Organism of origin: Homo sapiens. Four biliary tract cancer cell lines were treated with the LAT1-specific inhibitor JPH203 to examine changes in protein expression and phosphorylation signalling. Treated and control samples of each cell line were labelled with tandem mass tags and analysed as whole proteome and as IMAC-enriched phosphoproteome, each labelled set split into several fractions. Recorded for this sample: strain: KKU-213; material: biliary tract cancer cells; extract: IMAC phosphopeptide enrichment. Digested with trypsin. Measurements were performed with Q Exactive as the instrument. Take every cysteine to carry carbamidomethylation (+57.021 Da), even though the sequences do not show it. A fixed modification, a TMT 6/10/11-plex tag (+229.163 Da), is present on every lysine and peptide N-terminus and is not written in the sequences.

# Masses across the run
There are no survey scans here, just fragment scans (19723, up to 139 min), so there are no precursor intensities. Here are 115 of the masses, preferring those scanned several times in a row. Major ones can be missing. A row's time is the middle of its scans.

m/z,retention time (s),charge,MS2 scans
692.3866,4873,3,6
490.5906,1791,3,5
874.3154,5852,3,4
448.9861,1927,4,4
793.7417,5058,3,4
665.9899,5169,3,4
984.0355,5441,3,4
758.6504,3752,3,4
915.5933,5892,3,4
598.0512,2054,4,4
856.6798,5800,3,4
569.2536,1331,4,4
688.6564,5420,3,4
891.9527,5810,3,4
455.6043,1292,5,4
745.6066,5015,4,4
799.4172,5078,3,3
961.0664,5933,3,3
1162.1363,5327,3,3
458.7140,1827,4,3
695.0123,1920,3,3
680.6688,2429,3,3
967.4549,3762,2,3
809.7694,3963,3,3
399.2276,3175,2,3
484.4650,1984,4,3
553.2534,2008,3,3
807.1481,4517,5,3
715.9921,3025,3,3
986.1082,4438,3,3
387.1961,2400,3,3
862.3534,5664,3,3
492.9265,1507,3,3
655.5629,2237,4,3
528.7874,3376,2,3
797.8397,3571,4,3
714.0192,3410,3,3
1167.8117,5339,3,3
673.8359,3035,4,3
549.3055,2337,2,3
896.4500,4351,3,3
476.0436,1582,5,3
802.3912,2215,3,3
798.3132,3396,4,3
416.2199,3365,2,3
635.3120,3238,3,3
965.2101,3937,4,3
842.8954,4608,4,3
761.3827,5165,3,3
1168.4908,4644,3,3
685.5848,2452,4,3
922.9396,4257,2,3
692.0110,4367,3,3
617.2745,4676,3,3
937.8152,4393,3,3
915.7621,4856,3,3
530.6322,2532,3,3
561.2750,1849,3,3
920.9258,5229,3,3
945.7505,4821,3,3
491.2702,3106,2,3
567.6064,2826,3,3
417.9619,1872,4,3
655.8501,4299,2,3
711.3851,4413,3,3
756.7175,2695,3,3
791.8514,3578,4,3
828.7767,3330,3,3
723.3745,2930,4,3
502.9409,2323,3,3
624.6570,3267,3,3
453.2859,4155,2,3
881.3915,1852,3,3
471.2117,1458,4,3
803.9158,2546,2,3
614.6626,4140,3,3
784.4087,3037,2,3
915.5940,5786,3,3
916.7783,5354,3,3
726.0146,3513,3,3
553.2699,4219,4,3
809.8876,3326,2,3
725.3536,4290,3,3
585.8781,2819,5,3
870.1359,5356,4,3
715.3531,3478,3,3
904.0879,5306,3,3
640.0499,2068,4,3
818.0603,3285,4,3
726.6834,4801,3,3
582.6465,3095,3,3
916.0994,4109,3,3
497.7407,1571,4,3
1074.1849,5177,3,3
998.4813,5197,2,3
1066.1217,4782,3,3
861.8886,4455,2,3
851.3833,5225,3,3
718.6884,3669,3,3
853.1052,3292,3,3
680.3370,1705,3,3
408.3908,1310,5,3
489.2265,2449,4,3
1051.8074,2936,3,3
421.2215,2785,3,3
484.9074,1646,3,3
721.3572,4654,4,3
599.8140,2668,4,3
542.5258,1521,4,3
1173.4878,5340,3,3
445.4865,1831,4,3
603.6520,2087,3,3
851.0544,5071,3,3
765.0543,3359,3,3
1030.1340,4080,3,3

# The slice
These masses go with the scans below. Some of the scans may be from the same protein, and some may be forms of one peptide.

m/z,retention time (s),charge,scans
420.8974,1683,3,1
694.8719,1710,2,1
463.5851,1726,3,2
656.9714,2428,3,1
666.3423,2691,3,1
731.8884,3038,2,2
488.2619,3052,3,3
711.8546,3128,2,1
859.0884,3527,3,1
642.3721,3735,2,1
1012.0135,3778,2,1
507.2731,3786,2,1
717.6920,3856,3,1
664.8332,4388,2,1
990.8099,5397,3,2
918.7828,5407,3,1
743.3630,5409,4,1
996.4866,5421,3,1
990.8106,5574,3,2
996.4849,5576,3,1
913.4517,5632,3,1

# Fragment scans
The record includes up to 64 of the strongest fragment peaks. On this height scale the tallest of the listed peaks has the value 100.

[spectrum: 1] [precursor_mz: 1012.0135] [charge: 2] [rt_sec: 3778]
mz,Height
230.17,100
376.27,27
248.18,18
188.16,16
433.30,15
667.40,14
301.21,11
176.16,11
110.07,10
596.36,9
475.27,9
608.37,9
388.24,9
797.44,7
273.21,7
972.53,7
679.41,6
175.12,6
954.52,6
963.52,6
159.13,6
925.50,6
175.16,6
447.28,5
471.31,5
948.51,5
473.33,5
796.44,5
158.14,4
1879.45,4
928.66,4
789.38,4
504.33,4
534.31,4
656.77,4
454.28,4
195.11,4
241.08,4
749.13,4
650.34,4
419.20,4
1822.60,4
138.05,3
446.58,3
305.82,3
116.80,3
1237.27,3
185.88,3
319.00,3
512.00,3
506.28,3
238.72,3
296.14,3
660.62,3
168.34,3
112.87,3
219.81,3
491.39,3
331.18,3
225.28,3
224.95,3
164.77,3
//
Top candidate: ASSS[Phospho]SGTIVQEAYGK (tentative, 40%); or ASSSSGT[Phospho]IVQEAYGK (doubtful, 30%); or ASSSS[Phospho]GTIVQEAYGK (doubtful, 25%)
The fragments leave the site open.
From: Nesprin-2 (SYNE2, Q8WXH0)
What each peak is, assuming the first: 376.27 (y1); 433.30 (y2); 596.36 (y3); 667.40 (y4); 796.44 (y5); 301.21 (b1); 388.24 (b2); 475.27 (b3); 273.21 (a1); 447.28 (a3); 230.17 (tag ion)

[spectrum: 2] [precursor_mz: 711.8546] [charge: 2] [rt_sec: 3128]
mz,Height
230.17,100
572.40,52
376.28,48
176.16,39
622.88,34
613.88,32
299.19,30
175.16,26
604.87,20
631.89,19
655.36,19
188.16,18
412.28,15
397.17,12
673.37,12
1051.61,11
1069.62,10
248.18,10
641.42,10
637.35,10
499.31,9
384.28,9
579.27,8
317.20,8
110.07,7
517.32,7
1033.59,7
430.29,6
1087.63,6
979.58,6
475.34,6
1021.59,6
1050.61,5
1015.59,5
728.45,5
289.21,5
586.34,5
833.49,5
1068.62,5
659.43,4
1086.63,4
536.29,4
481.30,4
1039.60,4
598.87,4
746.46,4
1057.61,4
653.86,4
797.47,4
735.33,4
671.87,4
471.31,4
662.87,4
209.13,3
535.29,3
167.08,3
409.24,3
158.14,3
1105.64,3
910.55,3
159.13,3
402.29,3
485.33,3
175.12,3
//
Top candidate: S[Phospho]LSSS[Phospho]PVK (tentative, 55%); or SLS[Phospho]SS[Phospho]PVK (doubtful, 25%); or SLSS[Phospho]S[Phospho]PVK (doubtful, 5%); or S[Phospho]LSS[Phospho]SPVK (doubtful, 5%)
The fragments leave the site open.
From: Cdc42 effector protein 4 (CDC42EP4, Q9H3Q1)
What each peak is, assuming the first: 376.28 (y1); 475.34 (y2); 572.40 (y3); 397.17 (b1); 641.42 (y4-98); 728.45 (y5-98); 412.28 (b2-98); 499.31 (b3-98); 579.27 (b3-18); 586.34 (b4-98); 662.87 (precursor-98^2); 230.17 (tag ion)

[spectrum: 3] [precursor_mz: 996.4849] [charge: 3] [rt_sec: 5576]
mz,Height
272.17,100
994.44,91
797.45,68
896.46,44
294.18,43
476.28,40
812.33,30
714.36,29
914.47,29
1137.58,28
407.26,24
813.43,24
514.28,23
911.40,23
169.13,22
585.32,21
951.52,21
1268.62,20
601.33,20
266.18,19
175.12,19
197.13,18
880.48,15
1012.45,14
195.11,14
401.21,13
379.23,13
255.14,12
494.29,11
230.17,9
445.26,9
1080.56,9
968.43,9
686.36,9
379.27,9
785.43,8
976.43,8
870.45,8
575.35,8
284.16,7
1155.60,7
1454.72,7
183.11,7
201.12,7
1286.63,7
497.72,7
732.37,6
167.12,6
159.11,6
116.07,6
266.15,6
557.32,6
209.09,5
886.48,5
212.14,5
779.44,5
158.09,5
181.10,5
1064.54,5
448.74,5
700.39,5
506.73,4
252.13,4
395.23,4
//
Top candidate: TNS[Phospho]AEVTPPVLSVM[Oxidation]GEAT[Phospho]PVSIEPR with an M+1 precursor (confident, 98%)
From: Mitotic deacetylase-associated SANT domain protein (MIDEAS, Q6PJG2)
What each peak is: 175.12 (y1); 272.17 (y2); 401.21 (y3); 601.33 (y5); 700.39 (y6); 797.45 (y7); 445.26 (b2); 812.33 (b5); 911.40 (b6); 1012.45 (b7); 158.09 (y1-17); 255.14 (y2-17); 779.44 (y7-18); 880.48 (y8-98); 951.52 (y9-98); 1080.56 (y10-98); 1137.58 (y11-98); 514.28 (b3-98); 585.32 (b4-98); 714.36 (b5-98); 813.43 (b6-98); 914.47 (b7-98); 994.44 (b7-18); 167.12 (PP-28 internal); 169.13 (PV-28 internal); 183.11 (VT-18 internal); 195.11 (PP internal); 197.13 (PV internal); 201.12 (VT internal); 266.15 (PVS-18 internal); 284.16 (PVS internal); 294.18 (PPV internal); 395.23 (VTPP internal); 407.26 (PPVL internal); 494.29 (PPVLS internal); 230.17 (tag ion)

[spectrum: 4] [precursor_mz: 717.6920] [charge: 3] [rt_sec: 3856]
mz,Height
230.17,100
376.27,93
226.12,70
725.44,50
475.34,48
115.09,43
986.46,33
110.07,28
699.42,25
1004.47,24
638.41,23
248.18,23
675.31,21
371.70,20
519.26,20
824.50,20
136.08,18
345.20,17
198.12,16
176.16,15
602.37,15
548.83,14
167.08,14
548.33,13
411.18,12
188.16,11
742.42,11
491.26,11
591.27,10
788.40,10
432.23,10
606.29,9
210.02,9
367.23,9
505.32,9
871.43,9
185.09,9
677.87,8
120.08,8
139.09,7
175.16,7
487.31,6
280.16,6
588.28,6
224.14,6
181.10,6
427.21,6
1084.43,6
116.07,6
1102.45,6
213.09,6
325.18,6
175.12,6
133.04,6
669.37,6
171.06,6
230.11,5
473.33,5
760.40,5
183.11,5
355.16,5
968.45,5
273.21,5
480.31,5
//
Top candidate: DSSSS[Phospho]LTDPQVSYVK (leaning, 80%); or DSSSSLT[Phospho]DPQVSYVK (doubtful, 10%); or DSSS[Phospho]SLTDPQVSYVK (doubtful, 10%)
The fragments leave the site open.
From: FERM, ARHGEF and pleckstrin domain-containing protein 2 (FARP2, O94887)
What each peak is, assuming the first: 376.27 (y1); 475.34 (y2); 638.41 (y3); 725.44 (y4); 824.50 (y5); 345.20 (b1); 432.23 (b2); 519.26 (b3); 606.29 (b4); 1102.45 (b8); 588.28 (b4-18); 675.31 (b5-98); 788.40 (b6-98); 1004.47 (b8-98); 1084.43 (b8-18); 491.26 (a3); 325.18 (PQV internal); 427.21 (LTDP internal); 136.08 (immonium Y); 230.17 (tag ion)

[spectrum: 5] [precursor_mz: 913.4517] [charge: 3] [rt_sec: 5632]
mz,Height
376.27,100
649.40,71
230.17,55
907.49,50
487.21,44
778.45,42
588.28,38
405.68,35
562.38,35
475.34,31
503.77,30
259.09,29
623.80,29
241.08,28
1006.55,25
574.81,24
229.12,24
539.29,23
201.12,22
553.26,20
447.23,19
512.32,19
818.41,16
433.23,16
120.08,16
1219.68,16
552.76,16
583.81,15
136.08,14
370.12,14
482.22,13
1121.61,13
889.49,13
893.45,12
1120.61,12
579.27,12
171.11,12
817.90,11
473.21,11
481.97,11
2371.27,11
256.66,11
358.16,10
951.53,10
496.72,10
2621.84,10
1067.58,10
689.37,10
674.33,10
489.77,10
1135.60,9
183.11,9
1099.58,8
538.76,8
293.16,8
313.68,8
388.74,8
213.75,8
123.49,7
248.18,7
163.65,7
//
Top candidate: RGS[Phospho]MSYLAAVEEEVEESSVK (fairly confident, 90%); or RGSMS[Phospho]YLAAVEEEVEESSVK (doubtful, 10%)
The fragments leave the site open.
From: Nesprin-2 (SYNE2, Q8WXH0)
What each peak is, assuming the first: 376.27 (y1); 475.34 (y2); 562.38 (y3); 649.40 (y4); 778.45 (y5); 907.49 (y6); 1006.55 (y7); 1135.60 (y8); 552.76 (b7^2); 588.28 (b8^2); 623.80 (b9^2); 889.49 (y6-18); 512.32 (b3-98); 256.66 (b3-98^2); 405.68 (b5-18^2); 893.45 (b6-98); 447.23 (b6-98^2); 487.21 (b6-18^2); 503.77 (b7-98^2); 539.29 (b8-98^2); 579.27 (b8-18^2); 574.81 (b9-98^2); 171.11 (AV internal); 201.12 (VE-28 internal); 229.12 (VE internal); 241.08 (EE-18 internal); 259.09 (EE internal); 358.16 (VEE internal); 136.08 (immonium Y); 230.17 (tag ion); 553.26 (b7^2+i)

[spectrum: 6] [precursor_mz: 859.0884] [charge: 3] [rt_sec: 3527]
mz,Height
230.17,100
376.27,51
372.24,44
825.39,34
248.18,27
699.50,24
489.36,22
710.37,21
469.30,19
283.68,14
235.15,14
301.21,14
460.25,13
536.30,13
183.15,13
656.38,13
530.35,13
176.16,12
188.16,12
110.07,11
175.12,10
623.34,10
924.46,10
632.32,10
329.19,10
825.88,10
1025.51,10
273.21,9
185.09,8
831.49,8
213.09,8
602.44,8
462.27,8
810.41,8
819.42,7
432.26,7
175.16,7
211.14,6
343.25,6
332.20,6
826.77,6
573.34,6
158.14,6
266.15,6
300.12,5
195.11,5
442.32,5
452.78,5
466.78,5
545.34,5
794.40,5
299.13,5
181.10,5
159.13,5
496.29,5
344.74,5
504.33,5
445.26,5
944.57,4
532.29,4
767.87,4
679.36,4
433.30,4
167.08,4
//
Top candidate: KESESEDSS[Phospho]DDEPLIK (tentative, 45%); or KESESEDS[Phospho]SDDEPLIK (tentative, 40%)
The fragments leave the site open.
From: Protein DEK (DEK, P35659)
What each peak is, assuming the first: 376.27 (y1); 489.36 (y2); 602.44 (y3); 699.50 (y4); 466.78 (b4^2); 632.32 (b7^2); 767.87 (b10-98^2); 230.17 (tag ion)

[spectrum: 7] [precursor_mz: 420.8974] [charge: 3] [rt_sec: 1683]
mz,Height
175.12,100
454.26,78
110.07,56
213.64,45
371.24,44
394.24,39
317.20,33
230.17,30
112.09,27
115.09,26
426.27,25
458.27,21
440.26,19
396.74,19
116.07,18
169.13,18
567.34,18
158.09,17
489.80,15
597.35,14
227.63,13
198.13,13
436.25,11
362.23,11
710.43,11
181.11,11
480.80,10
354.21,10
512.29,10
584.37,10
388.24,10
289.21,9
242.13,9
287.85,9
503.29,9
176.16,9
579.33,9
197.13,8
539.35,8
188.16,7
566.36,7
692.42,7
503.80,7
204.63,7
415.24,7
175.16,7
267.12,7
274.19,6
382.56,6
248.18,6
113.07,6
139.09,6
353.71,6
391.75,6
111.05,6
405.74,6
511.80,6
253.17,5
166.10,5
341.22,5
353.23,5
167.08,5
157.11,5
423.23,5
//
Top candidate: SHLRS[Phospho]PVR (confident, 99%)
From: Mitotic deacetylase-associated SANT domain protein (MIDEAS, Q6PJG2)
What each peak is: 175.12 (y1); 274.19 (y2); 371.24 (y3); 317.20 (b1); 454.26 (b2); 227.63 (b2^2); 567.34 (b3); 362.23 (b4^2); 157.11 (y1-18); 158.09 (y1-17); 353.23 (y3-18); 354.21 (y3-17); 440.26 (y4-98); 436.25 (b2-18); 353.71 (b4-17^2); 396.74 (b5-98^2); 289.21 (a1); 426.27 (a2); 539.35 (a3); 388.24 (precursor-98^3); 169.13 (PV-28 internal); 197.13 (PV internal); 110.07 (immonium H); 112.09 (immonium R-17); 230.17 (tag ion)

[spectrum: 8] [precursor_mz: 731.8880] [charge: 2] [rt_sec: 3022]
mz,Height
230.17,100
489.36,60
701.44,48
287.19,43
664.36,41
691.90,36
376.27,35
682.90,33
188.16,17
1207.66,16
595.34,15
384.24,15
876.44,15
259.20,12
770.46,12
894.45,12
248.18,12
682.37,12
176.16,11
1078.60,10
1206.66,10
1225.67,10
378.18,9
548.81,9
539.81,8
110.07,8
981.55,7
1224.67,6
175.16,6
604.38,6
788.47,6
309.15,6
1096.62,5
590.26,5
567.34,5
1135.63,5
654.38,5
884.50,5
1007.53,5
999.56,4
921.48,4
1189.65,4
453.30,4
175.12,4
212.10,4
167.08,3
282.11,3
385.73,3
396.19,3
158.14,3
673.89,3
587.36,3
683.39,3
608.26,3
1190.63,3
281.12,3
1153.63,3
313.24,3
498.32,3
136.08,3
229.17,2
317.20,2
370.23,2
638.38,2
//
Top candidate: GPPNS[Phospho]PDLK (confident, 99%)
From: Rho guanine nucleotide exchange factor 18 (ARHGEF18, Q6ZSZ5)
What each peak is: 376.27 (y1); 489.36 (y2); 604.38 (y3); 701.44 (y4); 287.19 (b1); 384.24 (b2); 595.34 (b4); 587.36 (y3-17); 770.46 (y5-98); 385.73 (y5-98^2); 884.50 (y6-98); 981.55 (y7-98); 1078.60 (y8-98); 539.81 (y8-98^2); 664.36 (b5-98); 876.44 (b7-98); 259.20 (a1); 453.30 (a3); 567.34 (a4); 682.90 (precursor-98^2); 212.10 (PN internal); 309.15 (PPN internal); 230.17 (tag ion)

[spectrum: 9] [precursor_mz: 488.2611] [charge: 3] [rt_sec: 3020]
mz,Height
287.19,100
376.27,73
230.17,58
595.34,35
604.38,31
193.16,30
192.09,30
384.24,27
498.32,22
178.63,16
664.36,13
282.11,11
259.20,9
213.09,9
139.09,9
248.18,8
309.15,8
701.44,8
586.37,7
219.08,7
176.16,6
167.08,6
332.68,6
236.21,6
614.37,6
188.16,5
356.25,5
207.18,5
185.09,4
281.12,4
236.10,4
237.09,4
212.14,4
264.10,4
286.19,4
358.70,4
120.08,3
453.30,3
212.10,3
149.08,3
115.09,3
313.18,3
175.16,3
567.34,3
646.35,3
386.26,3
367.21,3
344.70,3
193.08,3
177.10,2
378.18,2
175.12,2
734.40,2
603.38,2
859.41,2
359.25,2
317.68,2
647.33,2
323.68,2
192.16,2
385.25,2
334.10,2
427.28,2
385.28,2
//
Same neutral mass as scan 8, in a different charge state and at about the same time. Shared peaks include scan 8's b1, b2, b4, y1, y3 and y4.
Top candidate: GPPNS[Phospho]PDLK (confident, 99%)
From: Rho guanine nucleotide exchange factor 18 (ARHGEF18, Q6ZSZ5)
What each peak is: 376.27 (y1); 604.38 (y3); 701.44 (y4); 287.19 (b1); 384.24 (b2); 595.34 (b4); 359.25 (y1-17); 586.37 (y3-18); 664.36 (b5-98); 259.20 (a1); 356.25 (a2); 453.30 (a3); 567.34 (a4); 185.09 (PD-28 internal); 212.10 (PN internal); 213.09 (PD internal); 309.15 (PPN internal); 230.17 (tag ion)

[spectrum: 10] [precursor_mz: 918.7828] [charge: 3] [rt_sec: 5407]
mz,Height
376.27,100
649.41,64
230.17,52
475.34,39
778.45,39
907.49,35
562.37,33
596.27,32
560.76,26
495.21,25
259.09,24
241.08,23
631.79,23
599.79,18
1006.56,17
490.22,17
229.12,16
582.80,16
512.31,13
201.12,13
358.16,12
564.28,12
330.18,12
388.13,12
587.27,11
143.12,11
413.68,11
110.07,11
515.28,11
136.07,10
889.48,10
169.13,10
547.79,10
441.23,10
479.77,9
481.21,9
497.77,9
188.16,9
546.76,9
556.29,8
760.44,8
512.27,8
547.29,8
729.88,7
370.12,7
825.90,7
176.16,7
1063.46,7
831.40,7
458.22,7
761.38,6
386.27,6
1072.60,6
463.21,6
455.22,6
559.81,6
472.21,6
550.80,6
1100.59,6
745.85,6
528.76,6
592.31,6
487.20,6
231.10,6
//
Compared with scan 5, the neutral mass is about 15.99 Da heavier. The peaks in common include scan 5's y1, y2, y3, y4, y5, y6 and y7. Shifted by that mass, divided by the ion's charge: scan 5's b7^2 to 560.76, b8^2 to 596.27, b9^2 to 631.79.
Top candidate: RGS[Phospho]M[Oxidation]SYLAAVEEEVEESSVK (fairly confident, 90%); or RGSM[Oxidation]S[Phospho]YLAAVEEEVEESSVK (doubtful, 5%)
The fragments leave the site open.
From: Nesprin-2 (SYNE2, Q8WXH0)
What each peak is, assuming the first: 376.27 (y1); 475.34 (y2); 562.37 (y3); 649.41 (y4); 778.45 (y5); 907.49 (y6); 1006.56 (y7); 386.27 (b1); 560.76 (b7^2); 596.27 (b8^2); 631.79 (b9^2); 745.85 (b11^2); 760.44 (y5-18); 889.48 (y6-18); 512.31 (b3-98); 330.18 (b4-98^2); 413.68 (b5-18^2); 455.22 (b6-98^2); 495.21 (b6-18^2); 547.29 (b8-98^2); 587.27 (b8-18^2); 582.80 (b9-98^2); 761.38 (b12-98^2); 825.90 (b13-98^2); 201.12 (VE-28 internal); 229.12 (VE internal); 231.10 (EE-28 internal); 241.08 (EE-18 internal); 259.09 (EE internal); 358.16 (VEE internal); 370.12 (EEE-18 internal); 388.13 (EEE internal); 487.20 (VEEE internal); 136.07 (immonium Y); 230.17 (tag ion); 547.79 (b8-98^2+i)

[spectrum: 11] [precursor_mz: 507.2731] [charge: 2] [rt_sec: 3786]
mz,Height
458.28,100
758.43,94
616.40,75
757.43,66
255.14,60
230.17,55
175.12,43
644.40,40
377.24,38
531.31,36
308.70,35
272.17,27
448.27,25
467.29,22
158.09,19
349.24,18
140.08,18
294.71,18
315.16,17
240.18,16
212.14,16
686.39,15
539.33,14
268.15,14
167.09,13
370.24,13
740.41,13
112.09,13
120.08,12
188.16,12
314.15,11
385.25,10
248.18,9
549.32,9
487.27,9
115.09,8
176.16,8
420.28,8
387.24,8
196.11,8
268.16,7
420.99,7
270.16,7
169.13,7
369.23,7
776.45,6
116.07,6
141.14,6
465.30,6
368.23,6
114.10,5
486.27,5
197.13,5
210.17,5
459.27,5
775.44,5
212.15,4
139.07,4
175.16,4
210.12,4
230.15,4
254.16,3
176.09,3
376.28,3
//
Top candidate: no reliable match

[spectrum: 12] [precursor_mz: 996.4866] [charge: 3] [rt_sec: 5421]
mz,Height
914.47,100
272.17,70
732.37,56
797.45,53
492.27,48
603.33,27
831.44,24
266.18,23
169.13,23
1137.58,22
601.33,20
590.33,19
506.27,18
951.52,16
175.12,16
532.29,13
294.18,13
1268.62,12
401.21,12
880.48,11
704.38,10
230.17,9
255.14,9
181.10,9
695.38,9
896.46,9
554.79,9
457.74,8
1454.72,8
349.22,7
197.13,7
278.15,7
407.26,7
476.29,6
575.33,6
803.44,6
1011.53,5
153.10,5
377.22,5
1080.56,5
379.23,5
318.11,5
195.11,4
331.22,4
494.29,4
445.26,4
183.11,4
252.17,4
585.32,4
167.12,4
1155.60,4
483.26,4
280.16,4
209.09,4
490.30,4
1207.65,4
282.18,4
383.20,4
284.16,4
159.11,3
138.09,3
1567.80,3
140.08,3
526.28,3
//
Top candidate: TNSAEVT[Phospho]PPVLSVM[Oxidation]GEAT[Phospho]PVSIEPR with an M+1 precursor (confident, 99%)
From: Mitotic deacetylase-associated SANT domain protein (MIDEAS, Q6PJG2)
What each peak is: 175.12 (y1); 272.17 (y2); 401.21 (y3); 601.33 (y5); 797.45 (y7); 331.22 (b1); 445.26 (b2); 532.29 (b3); 603.33 (b4); 732.37 (b5); 831.44 (b6); 255.14 (y2-17); 383.20 (y3-18); 880.48 (y8-98); 951.52 (y9-98); 1080.56 (y10-98); 1137.58 (y11-98); 585.32 (b4-18); 914.47 (b7-98); 1011.53 (b8-98); 1207.65 (b10-98); 575.33 (a4); 704.38 (a5); 803.44 (a6); 167.12 (PP-28 internal); 169.13 (PV-28 internal); 195.11 (PP internal); 197.13 (PV internal); 284.16 (PVS internal); 294.18 (PPV internal); 407.26 (PPVL internal); 494.29 (PPVLS internal); 526.28 (PVSIE internal); 230.17 (tag ion)

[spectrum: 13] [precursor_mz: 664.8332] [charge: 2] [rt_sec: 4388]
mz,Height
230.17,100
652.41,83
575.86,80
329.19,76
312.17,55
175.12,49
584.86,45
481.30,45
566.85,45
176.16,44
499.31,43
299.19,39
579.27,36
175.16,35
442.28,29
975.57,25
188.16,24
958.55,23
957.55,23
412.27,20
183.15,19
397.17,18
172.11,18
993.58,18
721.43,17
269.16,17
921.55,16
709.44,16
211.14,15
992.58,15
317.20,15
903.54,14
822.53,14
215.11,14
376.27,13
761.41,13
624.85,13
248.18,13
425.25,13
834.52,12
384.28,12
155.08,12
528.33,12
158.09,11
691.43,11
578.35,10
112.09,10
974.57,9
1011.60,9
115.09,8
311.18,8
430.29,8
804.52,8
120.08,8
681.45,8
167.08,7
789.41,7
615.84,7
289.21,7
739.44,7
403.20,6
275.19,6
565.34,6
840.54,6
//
Top candidate: S[Phospho]LS[Phospho]PILPGR (confident, 99%)
From: Rho guanine nucleotide exchange factor 18 (ARHGEF18, Q6ZSZ5)
What each peak is: 175.12 (y1); 329.19 (y3); 442.28 (y4); 652.41 (y6); 397.17 (b1); 158.09 (y1-17); 215.11 (y2-17); 311.18 (y3-18); 312.17 (y3-17); 425.25 (y4-17); 721.43 (y7-98); 834.52 (y8-98); 412.27 (b2-98); 579.27 (b3-98); 789.41 (b5-98); 615.84 (precursor-98^2); 112.09 (immonium R-17); 230.17 (tag ion)

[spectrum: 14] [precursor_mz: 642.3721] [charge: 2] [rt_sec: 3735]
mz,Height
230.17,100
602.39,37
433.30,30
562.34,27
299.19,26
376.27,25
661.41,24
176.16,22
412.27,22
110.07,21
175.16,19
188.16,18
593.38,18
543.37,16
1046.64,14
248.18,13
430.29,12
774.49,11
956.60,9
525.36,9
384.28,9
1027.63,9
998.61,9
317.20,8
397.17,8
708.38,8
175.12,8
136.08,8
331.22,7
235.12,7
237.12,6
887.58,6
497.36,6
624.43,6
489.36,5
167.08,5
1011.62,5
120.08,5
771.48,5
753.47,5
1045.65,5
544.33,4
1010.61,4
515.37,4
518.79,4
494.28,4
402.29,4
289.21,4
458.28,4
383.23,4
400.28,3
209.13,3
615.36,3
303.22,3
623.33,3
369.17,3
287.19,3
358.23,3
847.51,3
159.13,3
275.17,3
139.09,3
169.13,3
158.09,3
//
Top candidate: S[Phospho]LIVEGK (fairly confident, 85%); or S[Phospho]ILVEGK (doubtful, 10%)
I/L variants: identical fragment masses.
From: Protein DEK (DEK, P35659) (or a close relative)
What each peak is, assuming the first: 376.27 (y1); 433.30 (y2); 562.34 (y3); 661.41 (y4); 774.49 (y5); 887.58 (y6); 397.17 (b1); 623.33 (b3); 544.33 (y3-18); 412.27 (b2-98); 525.36 (b3-98); 624.43 (b4-98); 753.47 (b5-98); 369.17 (a1); 593.38 (precursor-98^2); 230.17 (tag ion)

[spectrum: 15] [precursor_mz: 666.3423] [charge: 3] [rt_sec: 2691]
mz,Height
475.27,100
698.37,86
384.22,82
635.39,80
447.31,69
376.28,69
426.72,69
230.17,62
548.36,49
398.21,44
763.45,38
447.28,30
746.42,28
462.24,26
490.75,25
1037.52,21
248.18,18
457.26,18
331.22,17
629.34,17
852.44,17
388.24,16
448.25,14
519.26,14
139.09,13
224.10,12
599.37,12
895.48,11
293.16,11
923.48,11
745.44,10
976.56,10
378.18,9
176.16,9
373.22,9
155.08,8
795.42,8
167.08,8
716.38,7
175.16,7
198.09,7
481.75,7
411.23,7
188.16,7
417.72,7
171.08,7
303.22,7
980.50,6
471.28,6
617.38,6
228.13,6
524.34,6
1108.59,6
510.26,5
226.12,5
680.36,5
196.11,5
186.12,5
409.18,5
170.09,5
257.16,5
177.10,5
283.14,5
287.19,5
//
Top candidate: TGSPGS[Phospho]PGAGGVQSTAK (confident, 99%)
From: Cytoplasmic dynein 1 light intermediate chain 2 (DYNC1LI2, O43237)
What each peak is: 376.28 (y1); 447.31 (y2); 548.36 (y3); 635.39 (y4); 763.45 (y5); 976.56 (y8); 331.22 (b1); 388.24 (b2); 475.27 (b3); 629.34 (b5); 617.38 (y4-18); 745.44 (y5-18); 746.42 (y5-17); 373.22 (y5-18^2); 457.26 (b3-18); 698.37 (b6-98); 795.42 (b7-98); 852.44 (b8-98); 923.48 (b9-98); 980.50 (b10-98); 1037.52 (b11-98); 303.22 (a1); 447.28 (a3); 155.08 (PG internal); 226.12 (PGA internal); 228.13 (VQ internal); 283.14 (PGAG internal); 230.17 (tag ion)

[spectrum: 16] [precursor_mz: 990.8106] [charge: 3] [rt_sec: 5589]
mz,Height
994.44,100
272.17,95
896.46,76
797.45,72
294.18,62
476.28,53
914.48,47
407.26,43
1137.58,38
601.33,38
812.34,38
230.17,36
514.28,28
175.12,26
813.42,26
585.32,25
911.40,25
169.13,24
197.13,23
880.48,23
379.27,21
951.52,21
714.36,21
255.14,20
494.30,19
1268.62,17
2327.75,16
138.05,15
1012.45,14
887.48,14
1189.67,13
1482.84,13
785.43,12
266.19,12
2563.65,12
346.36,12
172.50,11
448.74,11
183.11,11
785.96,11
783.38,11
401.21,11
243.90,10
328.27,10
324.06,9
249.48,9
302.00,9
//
Top candidate: TNS[Phospho]AEVTPPVLSVMGEAT[Phospho]PVSIEPR (leaning, 80%); or T[Phospho]NSAEVTPPVLSVMGEAT[Phospho]PVSIEPR (doubtful, 20%)
The fragments leave the site open.
From: Mitotic deacetylase-associated SANT domain protein (MIDEAS, Q6PJG2)
What each peak is, assuming the first: 175.12 (y1); 272.17 (y2); 401.21 (y3); 601.33 (y5); 797.45 (y7); 812.34 (b5); 911.40 (b6); 1012.45 (b7); 255.14 (y2-17); 880.48 (y8-98); 951.52 (y9-98); 1137.58 (y11-98); 1268.62 (y12-98); 514.28 (b3-98); 585.32 (b4-98); 714.36 (b5-98); 813.42 (b6-98); 914.48 (b7-98); 994.44 (b7-18); 169.13 (PV-28 internal); 197.13 (PV internal); 294.18 (PPV internal); 407.26 (PPVL internal); 494.30 (PPVLS internal); 230.17 (tag ion)

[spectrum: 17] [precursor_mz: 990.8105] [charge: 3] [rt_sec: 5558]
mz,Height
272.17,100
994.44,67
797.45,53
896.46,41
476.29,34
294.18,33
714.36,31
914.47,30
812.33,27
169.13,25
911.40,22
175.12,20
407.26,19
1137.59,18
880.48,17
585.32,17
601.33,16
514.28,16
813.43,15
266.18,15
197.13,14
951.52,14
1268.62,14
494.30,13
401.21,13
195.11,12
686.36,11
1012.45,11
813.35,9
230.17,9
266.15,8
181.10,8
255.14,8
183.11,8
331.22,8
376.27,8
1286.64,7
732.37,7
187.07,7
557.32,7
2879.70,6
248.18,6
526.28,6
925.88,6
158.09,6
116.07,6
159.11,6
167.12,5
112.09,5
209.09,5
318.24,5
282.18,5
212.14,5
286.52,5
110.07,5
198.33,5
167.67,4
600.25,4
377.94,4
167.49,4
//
Top candidate: TNS[Phospho]AEVTPPVLSVMGEAT[Phospho]PVSIEPR (confident, 98%)
From: Mitotic deacetylase-associated SANT domain protein (MIDEAS, Q6PJG2)
What each peak is: 175.12 (y1); 272.17 (y2); 401.21 (y3); 601.33 (y5); 797.45 (y7); 331.22 (b1); 812.33 (b5); 911.40 (b6); 1012.45 (b7); 158.09 (y1-17); 255.14 (y2-17); 880.48 (y8-98); 951.52 (y9-98); 1137.59 (y11-98); 1268.62 (y12-98); 514.28 (b3-98); 585.32 (b4-98); 714.36 (b5-98); 813.43 (b6-98); 914.47 (b7-98); 994.44 (b7-18); 167.12 (PP-28 internal); 169.13 (PV-28 internal); 187.07 (GE internal); 195.11 (PP internal); 197.13 (PV internal); 294.18 (PPV internal); 407.26 (PPVL internal); 494.30 (PPVLS internal); 526.28 (PVSIE internal); 112.09 (immonium R-17); 230.17 (tag ion)

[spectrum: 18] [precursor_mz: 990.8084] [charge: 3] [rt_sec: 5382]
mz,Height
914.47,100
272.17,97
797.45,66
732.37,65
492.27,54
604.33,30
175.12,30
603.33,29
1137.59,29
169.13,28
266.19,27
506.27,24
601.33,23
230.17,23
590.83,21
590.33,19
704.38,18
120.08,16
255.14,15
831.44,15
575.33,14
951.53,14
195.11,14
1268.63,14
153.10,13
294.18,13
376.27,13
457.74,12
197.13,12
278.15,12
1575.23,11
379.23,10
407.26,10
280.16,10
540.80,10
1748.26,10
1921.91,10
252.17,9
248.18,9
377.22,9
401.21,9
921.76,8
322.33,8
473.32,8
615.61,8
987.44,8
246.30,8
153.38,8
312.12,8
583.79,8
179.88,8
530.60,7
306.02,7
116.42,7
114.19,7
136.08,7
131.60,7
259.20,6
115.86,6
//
The same precursor as scan 17, but 3 min earlier. A modification may sit on another residue here, which would move the fragments between the two sites. Recurring here: that scan's y1, y2, y3, y5 and y7.
Top candidate: TNSAEVT[Phospho]PPVLSVMGEAT[Phospho]PVSIEPR (confident, 99%)
From: Mitotic deacetylase-associated SANT domain protein (MIDEAS, Q6PJG2)
What each peak is: 175.12 (y1); 272.17 (y2); 401.21 (y3); 601.33 (y5); 797.45 (y7); 603.33 (b4); 732.37 (b5); 831.44 (b6); 1921.91 (b16); 255.14 (y2-17); 951.53 (y9-98); 1137.59 (y11-98); 1268.63 (y12-98); 914.47 (b7-98); 575.33 (a4); 704.38 (a5); 169.13 (PV-28 internal); 195.11 (PP internal); 197.13 (PV internal); 294.18 (PPV internal); 407.26 (PPVL internal); 230.17 (tag ion)

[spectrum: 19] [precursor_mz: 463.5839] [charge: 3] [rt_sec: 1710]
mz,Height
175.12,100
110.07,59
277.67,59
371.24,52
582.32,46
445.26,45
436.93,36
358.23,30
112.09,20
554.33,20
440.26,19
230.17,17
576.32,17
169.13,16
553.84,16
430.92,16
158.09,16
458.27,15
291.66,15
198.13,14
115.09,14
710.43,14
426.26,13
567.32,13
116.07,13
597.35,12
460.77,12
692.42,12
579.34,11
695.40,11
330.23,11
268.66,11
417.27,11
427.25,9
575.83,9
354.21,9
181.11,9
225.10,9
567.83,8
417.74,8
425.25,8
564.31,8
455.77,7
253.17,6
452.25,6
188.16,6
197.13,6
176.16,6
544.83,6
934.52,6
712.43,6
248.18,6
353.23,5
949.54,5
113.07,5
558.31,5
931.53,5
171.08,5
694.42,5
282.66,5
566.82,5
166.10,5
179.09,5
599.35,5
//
Compared with scan 7, the neutral mass is about 128.06 Da heavier. Shared peaks include that scan's y1 and y3. Moved by the same mass, divided by the ion's charge: that scan's b1 to 445.26 (b2 here), b2 to 582.32 (b3 here), b2^2 to 291.66 (b3^2 here), b3 to 695.40 (b4 here), b4^2 to 426.26 (b5^2 here).
Top candidate: QSHLRS[Phospho]PVR (confident, 99%)
From: Mitotic deacetylase-associated SANT domain protein (MIDEAS, Q6PJG2)
What each peak is: 175.12 (y1); 371.24 (y3); 358.23 (b1); 445.26 (b2); 582.32 (b3); 291.66 (b3^2); 695.40 (b4); 426.26 (b5^2); 158.09 (y1-17); 353.23 (y3-18); 354.21 (y3-17); 440.26 (y4-98); 427.25 (b2-18); 564.31 (b3-18); 282.66 (b3-18^2); 417.74 (b5-17^2); 460.77 (b6-98^2); 330.23 (a1); 417.27 (a2); 554.33 (a3); 430.92 (precursor-98^3); 169.13 (PV-28 internal); 197.13 (PV internal); 225.10 (SH internal); 110.07 (immonium H); 112.09 (immonium R-17); 230.17 (tag ion)

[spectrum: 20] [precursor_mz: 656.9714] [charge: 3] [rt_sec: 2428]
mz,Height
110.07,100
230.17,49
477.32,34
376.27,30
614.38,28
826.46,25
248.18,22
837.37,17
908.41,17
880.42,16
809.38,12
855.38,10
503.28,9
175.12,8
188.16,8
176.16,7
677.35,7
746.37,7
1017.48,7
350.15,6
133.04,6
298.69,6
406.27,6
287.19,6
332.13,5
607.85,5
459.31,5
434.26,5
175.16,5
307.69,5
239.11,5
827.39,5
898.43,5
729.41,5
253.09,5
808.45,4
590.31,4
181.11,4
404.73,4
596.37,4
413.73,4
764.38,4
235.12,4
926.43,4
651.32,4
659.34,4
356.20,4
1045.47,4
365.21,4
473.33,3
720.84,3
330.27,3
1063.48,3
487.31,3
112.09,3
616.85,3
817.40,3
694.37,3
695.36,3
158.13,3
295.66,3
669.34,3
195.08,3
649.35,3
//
Top candidate: GFS[Phospho]SSCAHPDHTK (leaning, 75%); or GFSS[Phospho]SCAHPDHTK (doubtful, 15%)
The fragments leave the site open.
From: Isoform 2 of ATP-dependent RNA helicase DHX30 (DHX30, Q7L2E3-2)
What each peak is, assuming the first: 376.27 (y1); 477.32 (y2); 614.38 (y3); 307.69 (y3^2); 729.41 (y4); 365.21 (y4^2); 826.46 (y5); 413.73 (y5^2); 287.19 (b1); 434.26 (b2); 459.31 (y2-18); 596.37 (y3-18); 298.69 (y3-18^2); 356.20 (y4-18^2); 808.45 (y5-18); 404.73 (y5-18^2); 503.28 (b3-98); 590.31 (b4-98); 677.35 (b5-98); 837.37 (b6-98); 908.41 (b7-98); 1045.47 (b8-98); 406.27 (a2); 235.12 (HP internal); 239.11 (HT internal); 253.09 (DH internal); 350.15 (HPD internal); 110.07 (immonium H); 133.04 (immonium C(cam)); 230.17 (tag ion)

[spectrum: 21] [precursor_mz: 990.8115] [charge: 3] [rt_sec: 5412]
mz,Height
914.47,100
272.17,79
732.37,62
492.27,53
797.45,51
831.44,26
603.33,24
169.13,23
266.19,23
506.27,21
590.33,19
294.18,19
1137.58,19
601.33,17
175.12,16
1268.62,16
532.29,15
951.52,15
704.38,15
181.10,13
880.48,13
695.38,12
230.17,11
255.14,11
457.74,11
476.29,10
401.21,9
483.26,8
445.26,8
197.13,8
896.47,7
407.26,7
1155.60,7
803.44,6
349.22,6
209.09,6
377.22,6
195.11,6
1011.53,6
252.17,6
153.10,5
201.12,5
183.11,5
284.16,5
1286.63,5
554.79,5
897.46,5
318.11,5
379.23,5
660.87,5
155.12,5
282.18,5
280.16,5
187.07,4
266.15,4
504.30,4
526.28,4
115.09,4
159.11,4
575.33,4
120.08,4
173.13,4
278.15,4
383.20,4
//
The same precursor as scan 17, but 2 min earlier. A modification may sit on another residue here, which would move the fragments between the two sites. The peaks in common include scan 17's y1, y2, y3, y5 and y7.
Top candidate: TNSAEVT[Phospho]PPVLSVMGEAT[Phospho]PVSIEPR (confident, 99%)
From: Mitotic deacetylase-associated SANT domain protein (MIDEAS, Q6PJG2)
What each peak is: 175.12 (y1); 272.17 (y2); 401.21 (y3); 601.33 (y5); 797.45 (y7); 445.26 (b2); 532.29 (b3); 603.33 (b4); 732.37 (b5); 831.44 (b6); 255.14 (y2-17); 383.20 (y3-18); 880.48 (y8-98); 951.52 (y9-98); 1137.58 (y11-98); 1268.62 (y12-98); 914.47 (b7-98); 1011.53 (b8-98); 504.30 (a3); 575.33 (a4); 704.38 (a5); 803.44 (a6); 169.13 (PV-28 internal); 173.13 (LS-28 internal); 183.11 (LS-18 internal); 187.07 (GE internal); 195.11 (PP internal); 197.13 (PV internal); 201.12 (LS internal); 266.15 (PVS-18 internal); 284.16 (PVS internal); 294.18 (PPV internal); 318.11 (MGE internal); 407.26 (PPVL internal); 526.28 (PVSIE internal); 230.17 (tag ion)

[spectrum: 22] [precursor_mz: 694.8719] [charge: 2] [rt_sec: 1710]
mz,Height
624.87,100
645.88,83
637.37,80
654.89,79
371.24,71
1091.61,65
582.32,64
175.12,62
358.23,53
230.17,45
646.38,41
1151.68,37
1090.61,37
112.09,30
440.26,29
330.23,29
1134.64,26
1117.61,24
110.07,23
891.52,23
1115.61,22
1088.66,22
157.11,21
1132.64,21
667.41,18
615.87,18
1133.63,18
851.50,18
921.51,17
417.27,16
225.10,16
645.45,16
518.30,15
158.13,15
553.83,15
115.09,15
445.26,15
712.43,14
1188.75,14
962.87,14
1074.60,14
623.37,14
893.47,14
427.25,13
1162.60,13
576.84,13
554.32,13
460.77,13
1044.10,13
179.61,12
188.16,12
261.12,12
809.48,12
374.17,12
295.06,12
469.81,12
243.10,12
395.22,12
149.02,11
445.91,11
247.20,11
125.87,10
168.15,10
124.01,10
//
The same neutral mass as scan 19, at another charge and at about the same time. The peaks in common include scan 19's b1, b2, b3, y1 and y3.
Top candidate: QSHLRS[Phospho]PVR (confident, 99%)
From: Mitotic deacetylase-associated SANT domain protein (MIDEAS, Q6PJG2)
What each peak is: 175.12 (y1); 371.24 (y3); 358.23 (b1); 445.26 (b2); 582.32 (b3); 851.50 (b5); 157.11 (y1-18); 440.26 (y4-98); 427.25 (b2-18); 460.77 (b6-98^2); 330.23 (a1); 417.27 (a2); 554.32 (a3); 645.88 (precursor-98^2); 110.07 (immonium H); 112.09 (immonium R-17); 230.17 (tag ion)

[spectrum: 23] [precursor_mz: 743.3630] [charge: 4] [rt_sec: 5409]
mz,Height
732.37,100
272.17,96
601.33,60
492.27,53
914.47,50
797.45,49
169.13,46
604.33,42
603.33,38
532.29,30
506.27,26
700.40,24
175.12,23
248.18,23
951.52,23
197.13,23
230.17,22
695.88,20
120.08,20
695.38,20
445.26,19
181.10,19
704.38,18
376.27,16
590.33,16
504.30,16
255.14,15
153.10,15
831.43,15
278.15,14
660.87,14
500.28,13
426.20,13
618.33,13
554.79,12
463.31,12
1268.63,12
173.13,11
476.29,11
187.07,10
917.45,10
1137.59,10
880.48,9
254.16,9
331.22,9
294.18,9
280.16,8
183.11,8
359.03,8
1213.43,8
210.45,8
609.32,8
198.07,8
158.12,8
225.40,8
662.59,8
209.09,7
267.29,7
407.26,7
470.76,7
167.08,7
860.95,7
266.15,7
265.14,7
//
The same neutral mass as scan 21, at another charge and at about the same time. Shared peaks include scan 21's b3, b4, b5, b6, y1, y2, y5 and y7.
Top candidate: TNSAEVT[Phospho]PPVLSVMGEAT[Phospho]PVSIEPR (fairly confident, 90%)
From: Mitotic deacetylase-associated SANT domain protein (MIDEAS, Q6PJG2)
What each peak is: 175.12 (y1); 272.17 (y2); 601.33 (y5); 700.40 (y6); 797.45 (y7); 331.22 (b1); 445.26 (b2); 532.29 (b3); 603.33 (b4); 732.37 (b5); 831.43 (b6); 254.16 (y2-18); 255.14 (y2-17); 880.48 (y8-98); 951.52 (y9-98); 1137.59 (y11-98); 1268.63 (y12-98); 914.47 (b7-98); 504.30 (a3); 704.38 (a5); 169.13 (PV-28 internal); 187.07 (GE internal); 197.13 (PV internal); 294.18 (PPV internal); 407.26 (PPVL internal); 230.17 (tag ion)

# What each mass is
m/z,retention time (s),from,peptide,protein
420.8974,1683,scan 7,SHLRS[Phospho]PVR,MIDEAS
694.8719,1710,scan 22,QSHLRS[Phospho]PVR,MIDEAS
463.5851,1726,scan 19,QSHLRS[Phospho]PVR,MIDEAS
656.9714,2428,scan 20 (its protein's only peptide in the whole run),GFS[Phospho]SSCAHPDHTK (site uncertain),DHX30 (rests on one peptide)
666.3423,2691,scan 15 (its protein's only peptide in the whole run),TGSPGS[Phospho]PGAGGVQSTAK,DYNC1LI2 (rests on one peptide)
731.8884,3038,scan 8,GPPNS[Phospho]PDLK,ARHGEF18
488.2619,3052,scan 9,GPPNS[Phospho]PDLK,ARHGEF18
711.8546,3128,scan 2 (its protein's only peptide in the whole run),S[Phospho]LSSS[Phospho]PVK (site uncertain),CDC42EP4 (rests on one peptide)
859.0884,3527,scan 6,KESESEDSS[Phospho]DDEPLIK (site uncertain),DEK
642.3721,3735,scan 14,S[Phospho]LIVEGK,DEK (or a close relative)
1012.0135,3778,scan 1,ASSS[Phospho]SGTIVQEAYGK (site uncertain),SYNE2
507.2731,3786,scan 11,not assigned,-
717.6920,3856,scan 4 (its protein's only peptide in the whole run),DSSSS[Phospho]LTDPQVSYVK (site uncertain),FARP2 (rests on one peptide)
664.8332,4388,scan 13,S[Phospho]LS[Phospho]PILPGR,ARHGEF18
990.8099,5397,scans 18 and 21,TNSAEVT[Phospho]PPVLSVMGEAT[Phospho]PVSIEPR,MIDEAS
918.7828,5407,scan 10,RGS[Phospho]M[Oxidation]SYLAAVEEEVEESSVK (site uncertain),SYNE2
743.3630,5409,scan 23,TNSAEVT[Phospho]PPVLSVMGEAT[Phospho]PVSIEPR,MIDEAS
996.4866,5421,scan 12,TNSAEVT[Phospho]PPVLSVM[Oxidation]GEAT[Phospho]PVSIEPR with an M+1 precursor,MIDEAS
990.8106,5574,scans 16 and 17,TNS[Phospho]AEVTPPVLSVMGEAT[Phospho]PVSIEPR,MIDEAS
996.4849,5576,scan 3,TNS[Phospho]AEVTPPVLSVM[Oxidation]GEAT[Phospho]PVSIEPR with an M+1 precursor,MIDEAS
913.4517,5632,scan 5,RGS[Phospho]MSYLAAVEEEVEESSVK (site uncertain),SYNE2

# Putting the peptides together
- Scans 1, 5 and 10: 2 peptides of Nesprin-2 (SYNE2, Q8WXH0). These scans cover residues 4106-4125 and 4155-4169 of its 6885 residues.
- Scans 3, 7, 12, 16, 17, 18, 19, 21, 22 and 23: 3 peptides of Mitotic deacetylase-associated SANT domain protein (MIDEAS, Q6PJG2). These scans cover residues 631-639 and 698-722 of its 1045 residues.
- Scans 6 and 14: 2 peptides of Protein DEK (DEK, P35659). These scans cover residues 51-57 and 299-314 of its 375 residues. 1 of the peptides could also come from a close relative.
- Scans 8, 9 and 13: 2 peptides of Rho guanine nucleotide exchange factor 18 (ARHGEF18, Q6ZSZ5). These scans cover residues 944-952 and 1289-1297 of its 1361 residues.